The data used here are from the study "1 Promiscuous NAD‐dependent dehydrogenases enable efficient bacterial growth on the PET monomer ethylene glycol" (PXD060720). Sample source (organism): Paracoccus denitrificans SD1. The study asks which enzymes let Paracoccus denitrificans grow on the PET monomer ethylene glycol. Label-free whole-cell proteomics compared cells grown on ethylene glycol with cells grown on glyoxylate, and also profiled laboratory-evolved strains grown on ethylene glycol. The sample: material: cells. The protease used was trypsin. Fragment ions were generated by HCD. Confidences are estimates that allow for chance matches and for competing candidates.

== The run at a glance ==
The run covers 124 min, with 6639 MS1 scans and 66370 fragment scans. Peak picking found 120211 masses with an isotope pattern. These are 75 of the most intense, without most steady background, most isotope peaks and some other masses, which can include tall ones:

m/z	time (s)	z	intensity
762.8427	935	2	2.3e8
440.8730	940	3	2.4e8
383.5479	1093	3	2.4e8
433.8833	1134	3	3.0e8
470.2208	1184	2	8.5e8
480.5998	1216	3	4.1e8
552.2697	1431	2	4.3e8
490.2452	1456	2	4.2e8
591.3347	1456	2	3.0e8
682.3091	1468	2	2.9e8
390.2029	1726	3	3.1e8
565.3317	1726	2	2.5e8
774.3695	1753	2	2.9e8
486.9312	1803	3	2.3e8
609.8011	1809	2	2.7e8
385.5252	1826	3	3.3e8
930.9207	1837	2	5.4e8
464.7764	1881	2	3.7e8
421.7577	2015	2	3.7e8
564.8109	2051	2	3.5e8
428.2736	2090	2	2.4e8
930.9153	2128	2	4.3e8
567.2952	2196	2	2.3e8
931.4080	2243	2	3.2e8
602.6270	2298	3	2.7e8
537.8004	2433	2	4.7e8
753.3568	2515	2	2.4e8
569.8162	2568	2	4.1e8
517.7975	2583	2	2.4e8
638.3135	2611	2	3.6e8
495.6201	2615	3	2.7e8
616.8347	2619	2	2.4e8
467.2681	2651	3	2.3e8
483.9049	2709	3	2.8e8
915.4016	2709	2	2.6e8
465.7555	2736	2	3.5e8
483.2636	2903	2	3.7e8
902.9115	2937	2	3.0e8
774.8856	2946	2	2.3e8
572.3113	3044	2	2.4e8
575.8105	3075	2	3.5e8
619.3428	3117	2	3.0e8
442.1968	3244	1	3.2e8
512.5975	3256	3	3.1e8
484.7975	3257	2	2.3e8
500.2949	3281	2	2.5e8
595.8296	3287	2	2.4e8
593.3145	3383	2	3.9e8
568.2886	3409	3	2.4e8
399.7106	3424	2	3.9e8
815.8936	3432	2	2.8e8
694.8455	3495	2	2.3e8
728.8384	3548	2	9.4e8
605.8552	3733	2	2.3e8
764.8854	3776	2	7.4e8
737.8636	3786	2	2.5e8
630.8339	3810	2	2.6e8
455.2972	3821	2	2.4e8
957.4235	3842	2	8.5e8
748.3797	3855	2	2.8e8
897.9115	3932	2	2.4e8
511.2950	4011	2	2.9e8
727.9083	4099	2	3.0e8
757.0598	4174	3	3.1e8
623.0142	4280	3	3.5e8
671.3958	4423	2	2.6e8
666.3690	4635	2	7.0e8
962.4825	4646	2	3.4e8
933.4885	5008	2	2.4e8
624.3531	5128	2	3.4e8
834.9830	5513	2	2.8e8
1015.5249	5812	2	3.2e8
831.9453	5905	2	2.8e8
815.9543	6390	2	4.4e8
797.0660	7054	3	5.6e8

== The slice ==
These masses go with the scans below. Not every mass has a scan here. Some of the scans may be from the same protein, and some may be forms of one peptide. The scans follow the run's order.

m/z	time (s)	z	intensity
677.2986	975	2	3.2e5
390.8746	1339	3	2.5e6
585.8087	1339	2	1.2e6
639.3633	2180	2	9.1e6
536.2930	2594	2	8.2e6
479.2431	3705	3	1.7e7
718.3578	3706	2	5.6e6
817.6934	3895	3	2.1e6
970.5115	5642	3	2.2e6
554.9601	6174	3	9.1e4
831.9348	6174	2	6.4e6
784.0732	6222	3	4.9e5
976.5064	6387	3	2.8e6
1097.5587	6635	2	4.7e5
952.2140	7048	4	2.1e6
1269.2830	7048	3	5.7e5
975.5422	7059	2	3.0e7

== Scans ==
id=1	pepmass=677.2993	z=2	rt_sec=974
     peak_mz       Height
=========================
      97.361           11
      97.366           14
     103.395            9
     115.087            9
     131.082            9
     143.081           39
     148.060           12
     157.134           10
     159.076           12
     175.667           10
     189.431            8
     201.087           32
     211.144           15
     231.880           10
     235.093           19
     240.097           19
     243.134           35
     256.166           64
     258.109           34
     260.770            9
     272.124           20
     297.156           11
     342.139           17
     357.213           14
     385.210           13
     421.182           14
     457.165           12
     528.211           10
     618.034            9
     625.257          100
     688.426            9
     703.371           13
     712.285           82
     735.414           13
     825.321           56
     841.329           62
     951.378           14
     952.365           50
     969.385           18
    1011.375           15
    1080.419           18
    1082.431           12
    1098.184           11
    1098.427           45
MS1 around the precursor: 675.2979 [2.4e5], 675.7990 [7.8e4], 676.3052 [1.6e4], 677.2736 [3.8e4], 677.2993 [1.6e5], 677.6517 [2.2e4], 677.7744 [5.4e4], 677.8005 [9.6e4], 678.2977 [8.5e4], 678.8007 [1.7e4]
Match: AAIEQESPADHAD
Estimated confidence: 0.99
Lower-ranked matches: n/a
Source protein: Transcriptional regulator, MarR family (Pden_4527, A1BAP7)
Peak annotations: a2+ 115.087 | b2+ 143.081 | int(EQ-H2O) 240.097 | int(IE) 243.134 | b3+ 256.166 | int(EQ) 258.109 | y3+ 342.139 | a4+ 357.213 | b4+ 385.210 | int(PADH) 421.182 | y4+ 457.165 | y5+ 528.211 | y6+ 625.257 | y7+ 712.285 | y8+ 841.329 | y9-H2O+ 951.378 | y9-NH3+ 952.365 | y9+ 969.385 | y10-H2O+ 1080.419 | y10+ 1098.427

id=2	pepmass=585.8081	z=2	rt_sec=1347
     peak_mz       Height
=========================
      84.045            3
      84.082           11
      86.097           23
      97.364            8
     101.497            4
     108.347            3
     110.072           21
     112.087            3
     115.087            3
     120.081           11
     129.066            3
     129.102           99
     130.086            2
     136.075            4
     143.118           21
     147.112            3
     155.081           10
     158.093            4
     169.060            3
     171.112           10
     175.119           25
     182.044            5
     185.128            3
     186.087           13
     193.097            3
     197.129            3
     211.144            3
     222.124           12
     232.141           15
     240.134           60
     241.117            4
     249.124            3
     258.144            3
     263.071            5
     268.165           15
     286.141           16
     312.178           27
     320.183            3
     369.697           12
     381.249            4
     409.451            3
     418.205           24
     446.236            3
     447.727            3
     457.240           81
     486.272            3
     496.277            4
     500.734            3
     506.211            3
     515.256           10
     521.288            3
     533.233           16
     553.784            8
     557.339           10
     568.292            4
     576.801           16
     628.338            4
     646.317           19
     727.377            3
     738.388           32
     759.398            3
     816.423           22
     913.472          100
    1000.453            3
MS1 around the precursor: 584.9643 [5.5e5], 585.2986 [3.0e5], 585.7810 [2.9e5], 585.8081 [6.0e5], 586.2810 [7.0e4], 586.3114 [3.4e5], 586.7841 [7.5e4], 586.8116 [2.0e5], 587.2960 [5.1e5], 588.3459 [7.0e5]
Match: EKPGLLDGEGR
Estimated confidence: 0.99
Lower-ranked matches: n/a
Source protein: 5-carboxymethyl-2-hydroxymuconate delta-isomerase (Pden_2753, A1B5P3)
Peak annotations: imm. E-H2O 84.045 | imm. K-NH3 84.082 | imm. L/I 86.097 | imm. R-NH3 112.087 | int(GL-CO) 143.118 | int(PG) 155.081 | y1-NH3+ 158.093 | int(GL) 171.112 | y1+ 175.119 | y2+ 232.141 | b2-H2O+ 240.134 | b2-NH3+ 241.117 | b2+ 258.144 | int(PGL) 268.165 | int(LDG) 286.141 | int(PGLL) 381.249 | y4+ 418.205 | y9++ 457.240 | int(PGLLD) 496.277 | y10++ 521.288 | y5+ 533.233 | precursor-H2O++ 576.801 | y6+ 646.317 | y7+ 759.398 | y8+ 816.423 | y9+ 913.472

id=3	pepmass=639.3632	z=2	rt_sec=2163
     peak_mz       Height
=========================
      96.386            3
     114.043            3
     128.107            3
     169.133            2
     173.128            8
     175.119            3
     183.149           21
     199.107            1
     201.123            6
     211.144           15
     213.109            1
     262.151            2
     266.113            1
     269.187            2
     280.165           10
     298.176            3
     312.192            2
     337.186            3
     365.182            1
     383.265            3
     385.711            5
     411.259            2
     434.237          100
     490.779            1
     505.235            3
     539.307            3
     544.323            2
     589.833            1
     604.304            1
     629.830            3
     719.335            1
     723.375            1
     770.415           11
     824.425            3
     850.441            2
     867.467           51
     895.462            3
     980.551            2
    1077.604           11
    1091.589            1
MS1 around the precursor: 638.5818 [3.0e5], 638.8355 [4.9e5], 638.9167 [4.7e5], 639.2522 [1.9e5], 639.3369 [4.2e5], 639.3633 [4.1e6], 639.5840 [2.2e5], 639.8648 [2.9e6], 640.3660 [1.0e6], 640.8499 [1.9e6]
Match: VTPLPPEQQIR
Estimated confidence: 0.99
Lower-ranked matches: n/a
Source protein: Carbonic anhydrase (Pden_2705, A1B5J5)
Peak annotations: a2+ 173.128 | y1+ 175.119 | int(PL-CO) 183.149 | int(TP) 199.107 | b2+ 201.123 | int(PL) 211.144 | b3-H2O+ 280.165 | b3+ 298.176 | int(TPL) 312.192 | y5++ 337.186 | a4+ 383.265 | y6++ 385.711 | b4+ 411.259 | y7++ 434.237 | y8++ 490.779 | y9++ 539.307 | y4+ 544.323 | y10++ 589.833 | y6+ 770.415 | y7-NH3+ 850.441 | y7+ 867.467 | y8+ 980.551 | y9+ 1077.604

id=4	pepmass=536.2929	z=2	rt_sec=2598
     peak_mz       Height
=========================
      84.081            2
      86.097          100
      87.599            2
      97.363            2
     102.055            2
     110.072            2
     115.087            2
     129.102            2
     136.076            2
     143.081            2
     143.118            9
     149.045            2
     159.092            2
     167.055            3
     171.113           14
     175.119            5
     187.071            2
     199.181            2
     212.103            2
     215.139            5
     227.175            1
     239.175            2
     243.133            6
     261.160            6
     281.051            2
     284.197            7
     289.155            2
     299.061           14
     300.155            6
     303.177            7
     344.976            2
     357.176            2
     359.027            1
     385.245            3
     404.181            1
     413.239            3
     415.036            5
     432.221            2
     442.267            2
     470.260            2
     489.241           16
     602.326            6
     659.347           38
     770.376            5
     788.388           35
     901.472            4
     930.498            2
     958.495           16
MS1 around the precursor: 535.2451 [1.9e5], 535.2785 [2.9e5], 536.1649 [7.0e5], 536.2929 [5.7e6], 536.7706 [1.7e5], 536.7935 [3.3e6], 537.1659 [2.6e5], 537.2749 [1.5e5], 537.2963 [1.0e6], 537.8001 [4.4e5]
Match: LGIEGLGEQR
Estimated confidence: 0.99
Lower-ranked matches: n/a
Source protein: 5-carboxymethyl-2-hydroxymuconate delta-isomerase (Pden_2753, A1B5P3)
Peak annotations: imm. L/I 86.097 | imm. E 102.055 | a2+ 143.118 | b2+ 171.113 | y1+ 175.119 | int(EG) 187.071 | int(IE-CO) 215.139 | int(IE) 243.133 | b3+ 284.197 | int(GIE) 300.155 | y2+ 303.177 | int(GIEG) 357.176 | a4+ 385.245 | b4+ 413.239 | y3+ 432.221 | a5+ 442.267 | b5+ 470.260 | y4+ 489.241 | y5+ 602.326 | y6+ 659.347 | y7-H2O+ 770.376 | y7+ 788.388 | y8+ 901.472 | y9+ 958.495

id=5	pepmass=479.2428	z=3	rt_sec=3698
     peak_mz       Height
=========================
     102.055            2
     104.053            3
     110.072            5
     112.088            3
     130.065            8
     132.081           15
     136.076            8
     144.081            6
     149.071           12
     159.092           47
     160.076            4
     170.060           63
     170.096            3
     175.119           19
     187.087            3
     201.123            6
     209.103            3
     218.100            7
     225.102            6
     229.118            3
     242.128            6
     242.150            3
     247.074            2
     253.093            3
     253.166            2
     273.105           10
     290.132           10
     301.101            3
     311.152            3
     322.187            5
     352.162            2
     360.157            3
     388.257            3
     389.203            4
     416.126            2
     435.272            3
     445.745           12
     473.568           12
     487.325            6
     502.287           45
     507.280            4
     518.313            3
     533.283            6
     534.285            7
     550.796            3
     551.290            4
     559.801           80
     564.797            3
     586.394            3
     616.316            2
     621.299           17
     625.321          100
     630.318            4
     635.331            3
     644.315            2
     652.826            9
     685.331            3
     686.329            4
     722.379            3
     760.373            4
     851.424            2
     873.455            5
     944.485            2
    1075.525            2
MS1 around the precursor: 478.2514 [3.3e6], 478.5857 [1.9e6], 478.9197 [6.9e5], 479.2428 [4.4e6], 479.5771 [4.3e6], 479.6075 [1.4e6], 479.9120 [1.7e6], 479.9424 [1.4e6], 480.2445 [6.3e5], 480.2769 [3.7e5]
Match: WMDILRPGYER
Estimated confidence: 0.99
Lower-ranked matches: n/a
Source protein: Carbonic anhydrase (Pden_2705, A1B5J5)
Peak annotations: imm. E 102.055 | imm. M 104.053 | imm. R-NH3 112.088 | imm. Y 136.076 | imm. W 159.092 | y1+ 175.119 | int(DI-CO) 201.123 | int(DI) 229.118 | int(MD) 247.074 | a2+ 290.132 | y5++ 311.152 | int(MDI) 360.157 | y6++ 389.203 | y7++ 445.745 | precursor-NH3+++ 473.568 | y8++ 502.287 | y9-H2O++ 550.796 | y9-NH3++ 551.290 | y9++ 559.801 | y10-H2O++ 616.316 | y5+ 621.299 | y10++ 625.321 | y6-NH3+ 760.373 | y7-NH3+ 873.455
Likely also present: HALITADEVVAAVK, charge 3, m/z 479.61; its peaks: b2+ 209.103 | b3+ 322.187 | y4+ 388.257 | b4+ 435.272 | y5+ 487.325 | y6+ 586.394 | b7+ 722.379 | b8+ 851.424

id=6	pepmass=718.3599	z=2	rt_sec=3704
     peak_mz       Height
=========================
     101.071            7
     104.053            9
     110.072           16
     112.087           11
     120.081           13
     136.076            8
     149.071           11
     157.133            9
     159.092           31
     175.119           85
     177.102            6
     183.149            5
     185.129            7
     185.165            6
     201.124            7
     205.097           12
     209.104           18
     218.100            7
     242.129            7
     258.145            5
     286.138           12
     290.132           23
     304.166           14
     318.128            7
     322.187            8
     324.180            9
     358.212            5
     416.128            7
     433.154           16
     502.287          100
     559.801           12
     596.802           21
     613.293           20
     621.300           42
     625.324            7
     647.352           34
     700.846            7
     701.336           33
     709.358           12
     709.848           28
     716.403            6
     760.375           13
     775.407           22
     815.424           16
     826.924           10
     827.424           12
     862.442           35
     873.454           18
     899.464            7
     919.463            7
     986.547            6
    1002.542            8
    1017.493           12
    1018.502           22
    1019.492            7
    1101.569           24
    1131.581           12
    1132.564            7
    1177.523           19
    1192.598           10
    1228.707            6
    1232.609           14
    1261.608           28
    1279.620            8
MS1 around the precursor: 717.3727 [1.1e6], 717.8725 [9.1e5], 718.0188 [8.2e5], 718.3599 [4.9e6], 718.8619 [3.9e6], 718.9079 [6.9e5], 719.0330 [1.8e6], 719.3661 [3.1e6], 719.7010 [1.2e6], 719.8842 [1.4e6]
Same neutral mass as scan 5, in a different charge state and at about the same time. Shared peaks include scan 5's y1+, y5+, y8++, y9++ and y10++.
Match: WMDILRPGYER
Estimated confidence: 0.99
Lower-ranked matches: n/a
Source protein: Carbonic anhydrase (Pden_2705, A1B5J5)
Peak annotations: imm. M 104.053 | imm. R-NH3 112.087 | imm. Y 136.076 | imm. W 159.092 | y1+ 175.119 | a2+ 290.132 | y2+ 304.166 | b2+ 318.128 | b3+ 433.154 | y8++ 502.287 | y9++ 559.801 | y5+ 621.300 | y10++ 625.324 | precursor-H2O++ 709.358 | precursor-NH3++ 709.848 | y6-NH3+ 760.375 | b6+ 815.424 | y7-NH3+ 873.454 | y8-NH3+ 986.547 | y9-NH3+ 1101.569 | b9+ 1132.564 | y10-NH3+ 1232.609 | b10+ 1261.608

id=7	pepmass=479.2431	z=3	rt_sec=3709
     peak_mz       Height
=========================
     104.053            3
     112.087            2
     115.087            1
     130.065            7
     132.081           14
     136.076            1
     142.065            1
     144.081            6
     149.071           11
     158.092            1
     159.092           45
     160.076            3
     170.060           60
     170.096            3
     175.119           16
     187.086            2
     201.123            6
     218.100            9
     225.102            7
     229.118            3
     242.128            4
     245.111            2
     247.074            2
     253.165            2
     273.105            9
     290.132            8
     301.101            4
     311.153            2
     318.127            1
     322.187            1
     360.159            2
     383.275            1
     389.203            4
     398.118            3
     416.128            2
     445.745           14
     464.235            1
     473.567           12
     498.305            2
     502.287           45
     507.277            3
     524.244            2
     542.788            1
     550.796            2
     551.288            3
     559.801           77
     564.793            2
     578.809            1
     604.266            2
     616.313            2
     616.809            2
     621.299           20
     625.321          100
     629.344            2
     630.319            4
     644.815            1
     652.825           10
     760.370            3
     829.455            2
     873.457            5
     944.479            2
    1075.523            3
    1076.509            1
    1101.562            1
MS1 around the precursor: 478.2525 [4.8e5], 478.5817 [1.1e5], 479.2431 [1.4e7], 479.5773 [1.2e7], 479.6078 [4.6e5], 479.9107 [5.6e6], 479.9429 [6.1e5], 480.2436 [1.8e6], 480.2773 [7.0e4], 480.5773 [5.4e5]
The same precursor as scan 5 and at about the same time. Recurring here: that scan's y1+, y5+, y5++, y6++, y7++, y8++, y9++ and y10++.
Match: WMDILRPGYER
Estimated confidence: 0.99
Lower-ranked matches: n/a
Source protein: Carbonic anhydrase (Pden_2705, A1B5J5)
Peak annotations: imm. M 104.053 | imm. R-NH3 112.087 | imm. Y 136.076 | y1-NH3+ 158.092 | imm. W 159.092 | y1+ 175.119 | int(DI-CO) 201.123 | int(DI) 229.118 | int(MD) 247.074 | a2+ 290.132 | y5++ 311.153 | b2+ 318.127 | int(MDI) 360.159 | int(ILR) 383.275 | y6++ 389.203 | y7++ 445.745 | precursor-NH3+++ 473.567 | int(DILR) 498.305 | y8++ 502.287 | y4+ 524.244 | y9-H2O++ 550.796 | y9-NH3++ 551.288 | y9++ 559.801 | y5-NH3+ 604.266 | y10-H2O++ 616.313 | y10-NH3++ 616.809 | y5+ 621.299 | y10++ 625.321 | y6-NH3+ 760.370 | y7-NH3+ 873.457 | y9-NH3+ 1101.562

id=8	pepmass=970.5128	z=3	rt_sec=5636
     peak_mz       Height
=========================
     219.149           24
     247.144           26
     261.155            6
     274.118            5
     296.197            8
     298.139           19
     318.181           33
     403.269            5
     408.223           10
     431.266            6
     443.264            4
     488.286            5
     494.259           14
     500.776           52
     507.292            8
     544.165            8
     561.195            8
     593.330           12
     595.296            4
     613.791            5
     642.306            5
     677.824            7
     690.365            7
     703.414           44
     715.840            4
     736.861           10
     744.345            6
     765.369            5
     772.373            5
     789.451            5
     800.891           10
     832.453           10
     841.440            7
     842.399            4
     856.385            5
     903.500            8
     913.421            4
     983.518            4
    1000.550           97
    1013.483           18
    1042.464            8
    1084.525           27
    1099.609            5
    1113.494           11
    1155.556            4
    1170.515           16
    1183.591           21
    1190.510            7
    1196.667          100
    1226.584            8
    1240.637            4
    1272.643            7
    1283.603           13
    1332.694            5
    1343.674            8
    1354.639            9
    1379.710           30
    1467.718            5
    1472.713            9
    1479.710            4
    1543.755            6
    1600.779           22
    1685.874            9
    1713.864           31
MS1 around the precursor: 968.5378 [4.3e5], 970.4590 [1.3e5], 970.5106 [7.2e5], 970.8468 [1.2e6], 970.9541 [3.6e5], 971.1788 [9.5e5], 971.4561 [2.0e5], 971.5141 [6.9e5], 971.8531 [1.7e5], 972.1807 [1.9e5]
Match: FVAIGLNYADHAAEAGLPVPAEPVVFNK
Estimated confidence: 0.99
Lower-ranked matches: n/a
Source protein: 5-carboxymethyl-2-hydroxymuconate delta-isomerase (Pden_2753, A1B5P3)
Peak annotations: a2+ 219.149 | b2+ 247.144 | y2+ 261.155 | int(PVV) 296.197 | int(PAE) 298.139 | b3+ 318.181 | a4+ 403.269 | y3+ 408.223 | b4+ 431.266 | int(PVVF) 443.264 | b5+ 488.286 | int(PVPAE) 494.259 | y9++ 500.776 | y4+ 507.292 | int(PAEPVV) 593.330 | y6+ 703.414 | b14++ 736.861 | b15++ 772.373 | b16++ 800.891 | y7+ 832.453 | y8+ 903.500 | y9-NH3+ 983.518 | y9+ 1000.550 | y10+ 1099.609 | b11-H2O+ 1183.591 | y11+ 1196.667 | b12+ 1272.643 | b13+ 1343.674 | b14+ 1472.713 | b15+ 1543.755 | b16+ 1600.779 | a17+ 1685.874 | b17+ 1713.864

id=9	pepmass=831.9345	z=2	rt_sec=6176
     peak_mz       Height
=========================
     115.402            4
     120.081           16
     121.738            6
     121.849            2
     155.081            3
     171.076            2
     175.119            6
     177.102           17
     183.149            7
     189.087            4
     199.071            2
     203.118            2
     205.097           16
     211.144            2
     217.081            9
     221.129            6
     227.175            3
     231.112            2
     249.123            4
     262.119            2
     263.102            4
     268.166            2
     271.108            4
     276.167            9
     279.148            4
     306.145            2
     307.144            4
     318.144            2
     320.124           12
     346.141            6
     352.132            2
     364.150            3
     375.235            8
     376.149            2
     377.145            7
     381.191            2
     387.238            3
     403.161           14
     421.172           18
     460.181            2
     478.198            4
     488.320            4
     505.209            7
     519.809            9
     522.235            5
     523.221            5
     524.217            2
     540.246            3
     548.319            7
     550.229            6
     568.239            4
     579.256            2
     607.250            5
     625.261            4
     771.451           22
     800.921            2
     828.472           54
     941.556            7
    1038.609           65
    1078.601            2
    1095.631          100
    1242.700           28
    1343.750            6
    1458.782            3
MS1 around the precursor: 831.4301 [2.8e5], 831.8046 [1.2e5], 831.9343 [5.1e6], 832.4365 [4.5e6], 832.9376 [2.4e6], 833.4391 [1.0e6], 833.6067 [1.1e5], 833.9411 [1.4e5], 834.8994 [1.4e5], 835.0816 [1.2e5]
Match: GFDTFGPIGPWLVTR
Estimated confidence: 0.99
Lower-ranked matches: n/a
Source protein: 5-carboxymethyl-2-hydroxymuconate delta-isomerase (Pden_2753, A1B5P3)
Peak annotations: imm. F 120.081 | int(GP) 155.081 | y1+ 175.119 | a2+ 177.102 | int(PI-CO) 183.149 | int(DT-CO) 189.087 | int(DT-H2O) 199.071 | b2+ 205.097 | int(PI) 211.144 | int(DT) 217.081 | int(TF-CO) 221.129 | int(TF-H2O) 231.112 | int(TF) 249.123 | int(FD) 263.102 | int(GPI) 268.166 | y2+ 276.167 | int(TFG) 306.145 | b3+ 320.124 | int(FDT-H2O) 346.141 | int(FDT) 364.150 | y3+ 375.235 | b4-H2O+ 403.161 | b4+ 421.172 | y4+ 488.320 | y9++ 519.809 | a5+ 540.246 | y10++ 548.319 | b5-H2O+ 550.229 | b5+ 568.239 | b6-H2O+ 607.250 | b6+ 625.261 | y6+ 771.451 | y7+ 828.472 | y8+ 941.556 | y9+ 1038.609 | y10-NH3+ 1078.601 | y10+ 1095.631 | y11+ 1242.700 | y12+ 1343.750 | y13+ 1458.782

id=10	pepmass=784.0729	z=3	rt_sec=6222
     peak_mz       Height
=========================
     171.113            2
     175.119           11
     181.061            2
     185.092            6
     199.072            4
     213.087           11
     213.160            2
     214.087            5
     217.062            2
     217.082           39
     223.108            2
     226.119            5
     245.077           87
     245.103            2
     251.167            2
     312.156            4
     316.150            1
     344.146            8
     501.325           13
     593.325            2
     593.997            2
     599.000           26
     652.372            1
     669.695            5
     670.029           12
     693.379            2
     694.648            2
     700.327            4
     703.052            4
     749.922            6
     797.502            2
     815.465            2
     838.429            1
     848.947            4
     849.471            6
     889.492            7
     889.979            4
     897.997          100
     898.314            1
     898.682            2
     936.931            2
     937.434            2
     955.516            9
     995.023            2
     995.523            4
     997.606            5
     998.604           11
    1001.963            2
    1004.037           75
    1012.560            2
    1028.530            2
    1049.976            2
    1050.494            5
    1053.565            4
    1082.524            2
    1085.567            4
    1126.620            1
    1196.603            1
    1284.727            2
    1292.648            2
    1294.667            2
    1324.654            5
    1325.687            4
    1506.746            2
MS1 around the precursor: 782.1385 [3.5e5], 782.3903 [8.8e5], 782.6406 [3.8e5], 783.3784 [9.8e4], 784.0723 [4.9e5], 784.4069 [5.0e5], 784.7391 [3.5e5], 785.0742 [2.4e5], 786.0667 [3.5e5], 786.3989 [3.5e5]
Match: DEVPDPQALELWLEVDGLRR
Estimated confidence: 0.99
Lower-ranked matches: n/a
Source protein: 5-carboxymethyl-2-hydroxymuconate delta-isomerase (Pden_2753, A1B5P3)
Peak annotations: int(GL) 171.113 | y1+ 175.119 | int(PD-CO) 185.092 | int(PD) 213.087 | a2+ 217.082 | int(PQ) 226.119 | b2+ 245.077 | y4++ 251.167 | int(VPD) 312.156 | a3+ 316.150 | b3+ 344.146 | y4+ 501.325 | y17+++ 669.695 | y11++ 693.379 | y12++ 749.922 | y14++ 849.471 | y15-NH3++ 889.492 | y15++ 897.997 | y16++ 955.516 | y17-H2O++ 995.023 | y17-NH3++ 995.523 | y17++ 1004.037 | y18++ 1053.565 | b13+ 1506.746

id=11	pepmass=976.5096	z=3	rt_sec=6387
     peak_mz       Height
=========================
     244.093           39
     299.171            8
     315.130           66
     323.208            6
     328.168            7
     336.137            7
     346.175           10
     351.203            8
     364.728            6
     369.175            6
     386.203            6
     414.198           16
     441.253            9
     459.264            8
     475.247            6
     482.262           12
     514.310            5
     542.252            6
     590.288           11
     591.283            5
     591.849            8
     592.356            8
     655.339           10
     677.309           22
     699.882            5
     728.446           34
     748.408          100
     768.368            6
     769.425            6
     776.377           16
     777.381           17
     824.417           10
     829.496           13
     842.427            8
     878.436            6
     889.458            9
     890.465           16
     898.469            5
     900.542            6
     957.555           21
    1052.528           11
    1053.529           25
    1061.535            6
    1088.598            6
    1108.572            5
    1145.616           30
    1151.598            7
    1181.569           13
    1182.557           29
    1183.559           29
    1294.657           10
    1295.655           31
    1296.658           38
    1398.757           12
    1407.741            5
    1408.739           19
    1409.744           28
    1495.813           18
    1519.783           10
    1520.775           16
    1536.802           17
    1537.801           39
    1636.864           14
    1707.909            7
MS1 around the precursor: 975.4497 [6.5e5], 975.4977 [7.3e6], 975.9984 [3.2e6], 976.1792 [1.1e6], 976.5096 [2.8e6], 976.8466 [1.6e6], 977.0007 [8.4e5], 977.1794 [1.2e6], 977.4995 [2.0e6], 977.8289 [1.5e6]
Match: LMTLMPGDVITTGTPPGVGMGATPPVFLR with an M+1 precursor
Estimated confidence: 0.90
Lower-ranked matches: n/a
Source protein: 5-carboxymethyl-2-hydroxymuconate delta-isomerase (Pden_2753, A1B5P3)
Peak annotations: b3-H2O+ 328.168 | int(PPGV) 351.203 | y6++ 364.728 | int(PGDV) 369.175 | b4-H2O+ 441.253 | b4+ 459.264 | int(PGDVI) 482.262 | y14++ 699.882 | y6+ 728.446 | y15++ 748.408 | y7+ 829.496 | y9+ 957.555 | y10+ 1088.598 | y11+ 1145.616 | y14+ 1398.757 | y15+ 1495.813 | y17-NH3+ 1636.864

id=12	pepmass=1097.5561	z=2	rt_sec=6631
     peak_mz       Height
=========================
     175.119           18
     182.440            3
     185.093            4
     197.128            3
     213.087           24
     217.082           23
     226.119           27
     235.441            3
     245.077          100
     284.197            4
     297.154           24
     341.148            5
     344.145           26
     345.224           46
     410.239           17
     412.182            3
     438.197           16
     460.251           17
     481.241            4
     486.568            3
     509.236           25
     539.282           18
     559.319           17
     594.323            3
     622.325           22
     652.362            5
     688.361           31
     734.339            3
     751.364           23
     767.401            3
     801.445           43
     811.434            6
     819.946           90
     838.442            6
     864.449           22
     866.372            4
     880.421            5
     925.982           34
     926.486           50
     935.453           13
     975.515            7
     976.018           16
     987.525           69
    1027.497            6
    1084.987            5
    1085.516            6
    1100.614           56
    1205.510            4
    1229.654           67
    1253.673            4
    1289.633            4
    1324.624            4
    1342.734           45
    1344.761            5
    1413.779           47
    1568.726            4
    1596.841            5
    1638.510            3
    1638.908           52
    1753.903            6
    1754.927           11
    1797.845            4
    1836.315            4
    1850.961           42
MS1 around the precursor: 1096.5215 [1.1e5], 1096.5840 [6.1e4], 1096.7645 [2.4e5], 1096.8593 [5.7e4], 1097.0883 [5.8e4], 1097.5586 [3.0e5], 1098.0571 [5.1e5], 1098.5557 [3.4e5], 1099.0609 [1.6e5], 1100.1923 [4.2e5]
Relative to scan 10, this peptide measures about 156.10 Da lighter. Shared peaks include scan 10's b2+, b3+ and y1+. Shifted by that mass, divided by the ion's charge: that scan's y4+ to 345.224 (y3+ here), y15++ to 819.946 (y14++ here), y17++ to 925.982 (y16++ here), y18++ to 975.515 (y17++ here).
Match: DEVPDPQALELWLEVDGLR
Estimated confidence: 0.99
Lower-ranked matches: n/a
Source protein: 5-carboxymethyl-2-hydroxymuconate delta-isomerase (Pden_2753, A1B5P3)
Peak annotations: y1+ 175.119 | int(PD-CO) 185.093 | int(VP) 197.128 | int(PD) 213.087 | a2+ 217.082 | int(PQ) 226.119 | b2+ 245.077 | int(PQA) 297.154 | int(DPQ) 341.148 | b3+ 344.145 | y3+ 345.224 | int(PQAL) 410.239 | int(DPQA) 412.182 | int(PDPQ) 438.197 | y4+ 460.251 | int(PDPQA) 509.236 | int(PQALE) 539.282 | y5+ 559.319 | int(PQALEL) 652.362 | y6+ 688.361 | y7+ 801.445 | y14-NH3++ 811.434 | y14++ 819.946 | y16++ 925.982 | y16++ isotope 926.486 | y17++ 975.515 | y17++ isotope 976.018 | y8+ 987.525 | y9+ 1100.614 | y10+ 1229.654 | y11+ 1342.734 | y12+ 1413.779 | y15+ 1753.903 | y16+ 1850.961

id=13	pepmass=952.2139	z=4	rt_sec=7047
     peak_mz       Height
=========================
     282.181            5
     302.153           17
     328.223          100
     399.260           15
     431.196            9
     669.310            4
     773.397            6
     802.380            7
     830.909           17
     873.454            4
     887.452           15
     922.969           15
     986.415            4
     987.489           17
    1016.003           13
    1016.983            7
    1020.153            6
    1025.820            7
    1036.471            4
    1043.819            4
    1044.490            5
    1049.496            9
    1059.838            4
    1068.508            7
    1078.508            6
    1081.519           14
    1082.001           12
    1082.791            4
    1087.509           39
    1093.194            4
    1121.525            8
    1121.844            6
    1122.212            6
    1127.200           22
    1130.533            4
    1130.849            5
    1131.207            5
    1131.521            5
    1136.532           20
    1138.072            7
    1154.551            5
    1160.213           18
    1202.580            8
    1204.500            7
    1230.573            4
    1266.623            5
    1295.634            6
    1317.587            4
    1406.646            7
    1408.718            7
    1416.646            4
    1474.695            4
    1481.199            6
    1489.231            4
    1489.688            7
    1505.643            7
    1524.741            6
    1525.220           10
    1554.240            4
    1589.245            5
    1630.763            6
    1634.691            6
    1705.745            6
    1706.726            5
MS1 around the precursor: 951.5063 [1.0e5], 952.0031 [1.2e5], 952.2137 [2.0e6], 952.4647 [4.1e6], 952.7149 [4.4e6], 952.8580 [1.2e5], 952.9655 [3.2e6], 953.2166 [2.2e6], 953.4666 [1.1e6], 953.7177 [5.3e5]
Match: MAVESGNLSLHGVLHDIAEGMLEQYDHQAGGFAPIV
Estimated confidence: 0.99
Lower-ranked matches: n/a
Source protein: Carbonic anhydrase (Pden_2705, A1B5J5)
Peak annotations: int(API) 282.181 | b3+ 302.153 | y3+ 328.223 | y4+ 399.260 | b4+ 431.196 | b15++ 773.397 | b8+ 802.380 | b16++ 830.909 | b17++ 887.452 | b18++ 922.969 | b19++ 987.489 | b20++ 1016.003 | y19++ 1016.983 | b28+++ 1025.820 | b29+++ 1049.496 | b30+++ 1068.508 | b21++ 1081.519 | b31+++ 1087.509 | b32+++ 1136.532 | b22++ 1138.072 | b33+++ 1160.213 | b23++ 1202.580 | b24++ 1266.623 | b13+ 1295.634 | b14+ 1408.718 | b31++ 1630.763

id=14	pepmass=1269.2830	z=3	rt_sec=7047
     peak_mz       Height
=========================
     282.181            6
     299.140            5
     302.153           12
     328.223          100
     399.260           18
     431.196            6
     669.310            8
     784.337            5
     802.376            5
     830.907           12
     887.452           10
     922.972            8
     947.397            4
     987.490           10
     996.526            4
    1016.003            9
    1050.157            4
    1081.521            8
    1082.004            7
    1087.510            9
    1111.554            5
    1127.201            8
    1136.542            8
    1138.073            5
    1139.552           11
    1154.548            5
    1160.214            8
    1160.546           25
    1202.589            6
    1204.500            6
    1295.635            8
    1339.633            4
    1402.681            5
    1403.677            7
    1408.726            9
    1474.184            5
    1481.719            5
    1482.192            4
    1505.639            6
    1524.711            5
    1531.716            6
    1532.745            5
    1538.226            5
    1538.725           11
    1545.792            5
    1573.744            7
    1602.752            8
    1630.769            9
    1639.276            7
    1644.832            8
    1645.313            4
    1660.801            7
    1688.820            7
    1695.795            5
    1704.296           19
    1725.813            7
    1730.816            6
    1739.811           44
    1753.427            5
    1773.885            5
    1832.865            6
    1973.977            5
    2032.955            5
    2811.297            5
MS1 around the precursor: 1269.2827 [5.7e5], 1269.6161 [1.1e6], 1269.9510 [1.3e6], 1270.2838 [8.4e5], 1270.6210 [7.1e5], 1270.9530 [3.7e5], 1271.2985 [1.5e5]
The same neutral mass as scan 13, in a different charge state and at about the same time. The peaks in common include that scan's b19++, b20++, b21++, b22++, b23++, b31++, y3+ and y4+.
Match: MAVESGNLSLHGVLHDIAEGMLEQYDHQAGGFAPIV
Estimated confidence: 0.99
Lower-ranked matches: n/a
Source protein: Carbonic anhydrase (Pden_2705, A1B5J5)
Peak annotations: int(API) 282.181 | b3+ 302.153 | y3+ 328.223 | y4+ 399.260 | b4+ 431.196 | b8+ 802.376 | b16++ 830.907 | b17++ 887.452 | b18++ 922.972 | b19++ 987.490 | y10+ 996.526 | b20++ 1016.003 | b21++ 1081.521 | y11+ 1111.554 | b22++ 1138.073 | b11+ 1139.552 | b23++ 1202.589 | b13+ 1295.635 | b25-NH3++ 1339.633 | y13+ 1402.681 | y13+ isotope 1403.677 | b14+ 1408.726 | b27++ 1474.184 | y14+ 1531.716 | b28++ 1538.226 | b28++ isotope 1538.725 | b15+ 1545.792 | b29++ 1573.744 | b31++ 1630.769 | b16+ 1660.801 | b32-NH3++ 1695.795 | b32++ 1704.296 | b33-H2O++ 1730.816 | b33++ 1739.811 | b17+ 1773.885 | y17+ 1832.865 | b19+ 1973.977 | y19+ 2032.955

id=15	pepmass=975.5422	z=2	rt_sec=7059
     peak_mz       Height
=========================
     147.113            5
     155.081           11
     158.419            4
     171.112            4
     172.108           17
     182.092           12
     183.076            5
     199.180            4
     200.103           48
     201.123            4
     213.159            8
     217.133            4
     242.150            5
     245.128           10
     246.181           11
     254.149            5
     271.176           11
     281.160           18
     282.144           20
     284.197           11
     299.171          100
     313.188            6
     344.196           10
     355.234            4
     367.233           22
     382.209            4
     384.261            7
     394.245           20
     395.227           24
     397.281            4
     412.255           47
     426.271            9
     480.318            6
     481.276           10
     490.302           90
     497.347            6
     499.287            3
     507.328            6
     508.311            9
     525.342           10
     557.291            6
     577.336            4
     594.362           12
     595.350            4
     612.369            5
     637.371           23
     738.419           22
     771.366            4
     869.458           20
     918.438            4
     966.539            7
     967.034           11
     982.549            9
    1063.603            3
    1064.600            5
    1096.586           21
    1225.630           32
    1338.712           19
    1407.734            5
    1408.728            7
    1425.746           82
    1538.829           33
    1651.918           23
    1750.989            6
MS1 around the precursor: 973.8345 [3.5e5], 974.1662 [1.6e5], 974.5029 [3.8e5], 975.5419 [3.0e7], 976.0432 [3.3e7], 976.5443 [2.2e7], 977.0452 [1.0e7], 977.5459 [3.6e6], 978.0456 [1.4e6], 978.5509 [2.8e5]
Match: QAVLISLENLMTFPFVK
Estimated confidence: 0.99
Lower-ranked matches: n/a
Source protein: Carbonic anhydrase (Pden_2705, A1B5J5)
Peak annotations: y1+ 147.113 | int(AV) 171.112 | a2+ 172.108 | b2-H2O+ 182.092 | b2-NH3+ 183.076 | b2+ 200.103 | int(IS) 201.123 | int(VL) 213.159 | int(FP-CO) 217.133 | int(FP) 245.128 | y2+ 246.181 | a3+ 271.176 | b3-H2O+ 281.160 | b3-NH3+ 282.144 | int(AVL) 284.197 | b3+ 299.171 | int(PFV) 344.196 | a4+ 384.261 | b4-H2O+ 394.245 | b4-NH3+ 395.227 | int(AVLI) 397.281 | b4+ 412.255 | y4+ 490.302 | a5+ 497.347 | b5-H2O+ 507.328 | b5-NH3+ 508.311 | b5+ 525.342 | b6-H2O+ 594.362 | b6-NH3+ 595.350 | b6+ 612.369 | y5+ 637.371 | y6+ 738.419 | y7+ 869.458 | precursor-H2O++ 966.539 | precursor-NH3++ 967.034 | y8+ 982.549 | b10-NH3+ 1064.600 | y9+ 1096.586 | y10+ 1225.630 | y11+ 1338.712 | y12-H2O+ 1407.734 | y12-NH3+ 1408.728 | y12+ 1425.746 | y13+ 1538.829 | y14+ 1651.918 | y15+ 1750.989

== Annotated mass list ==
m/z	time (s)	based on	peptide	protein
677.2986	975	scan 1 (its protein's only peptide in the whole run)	AAIEQESPADHAD	Transcriptional regulator, MarR family (A1BAP7) (rests on one peptide)
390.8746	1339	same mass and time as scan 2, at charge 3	EKPGLLDGEGR	5-carboxymethyl-2-hydroxymuconate delta-isomerase (A1B5P3)
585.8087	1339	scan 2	EKPGLLDGEGR	5-carboxymethyl-2-hydroxymuconate delta-isomerase (A1B5P3)
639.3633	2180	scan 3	VTPLPPEQQIR	Carbonic anhydrase (A1B5J5)
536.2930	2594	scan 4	LGIEGLGEQR	5-carboxymethyl-2-hydroxymuconate delta-isomerase (A1B5P3)
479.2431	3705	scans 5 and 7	WMDILRPGYER	Carbonic anhydrase (A1B5J5)
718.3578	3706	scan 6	WMDILRPGYER	Carbonic anhydrase (A1B5J5)
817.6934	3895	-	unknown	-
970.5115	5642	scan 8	FVAIGLNYADHAAEAGLPVPAEPVVFNK	5-carboxymethyl-2-hydroxymuconate delta-isomerase (A1B5P3)
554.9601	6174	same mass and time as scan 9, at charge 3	GFDTFGPIGPWLVTR	5-carboxymethyl-2-hydroxymuconate delta-isomerase (A1B5P3)
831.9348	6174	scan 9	GFDTFGPIGPWLVTR	5-carboxymethyl-2-hydroxymuconate delta-isomerase (A1B5P3)
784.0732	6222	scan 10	DEVPDPQALELWLEVDGLRR	5-carboxymethyl-2-hydroxymuconate delta-isomerase (A1B5P3)
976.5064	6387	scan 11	LMTLMPGDVITTGTPPGVGMGATPPVFLR with an M+1 precursor	5-carboxymethyl-2-hydroxymuconate delta-isomerase (A1B5P3)
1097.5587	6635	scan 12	DEVPDPQALELWLEVDGLR	5-carboxymethyl-2-hydroxymuconate delta-isomerase (A1B5P3)
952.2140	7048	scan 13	MAVESGNLSLHGVLHDIAEGMLEQYDHQAGGFAPIV	Carbonic anhydrase (A1B5J5)
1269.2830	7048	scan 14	MAVESGNLSLHGVLHDIAEGMLEQYDHQAGGFAPIV	Carbonic anhydrase (A1B5J5)
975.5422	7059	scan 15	QAVLISLENLMTFPFVK	Carbonic anhydrase (A1B5J5)

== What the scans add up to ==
- Scans 2, 4, 8, 9, 10, 11 and 12: 7 peptides of 5-carboxymethyl-2-hydroxymuconate delta-isomerase (Pden_2753, A1B5P3). These scans cover residues 12-22, 73-100, 174-208, 230-258 and 265-274 of its 281 residues.
- Scans 3, 5, 6, 7, 13, 14 and 15: 4 peptides of Carbonic anhydrase (Pden_2705, A1B5J5). These scans cover residues 138-159 and 164-216 of its 216 residues.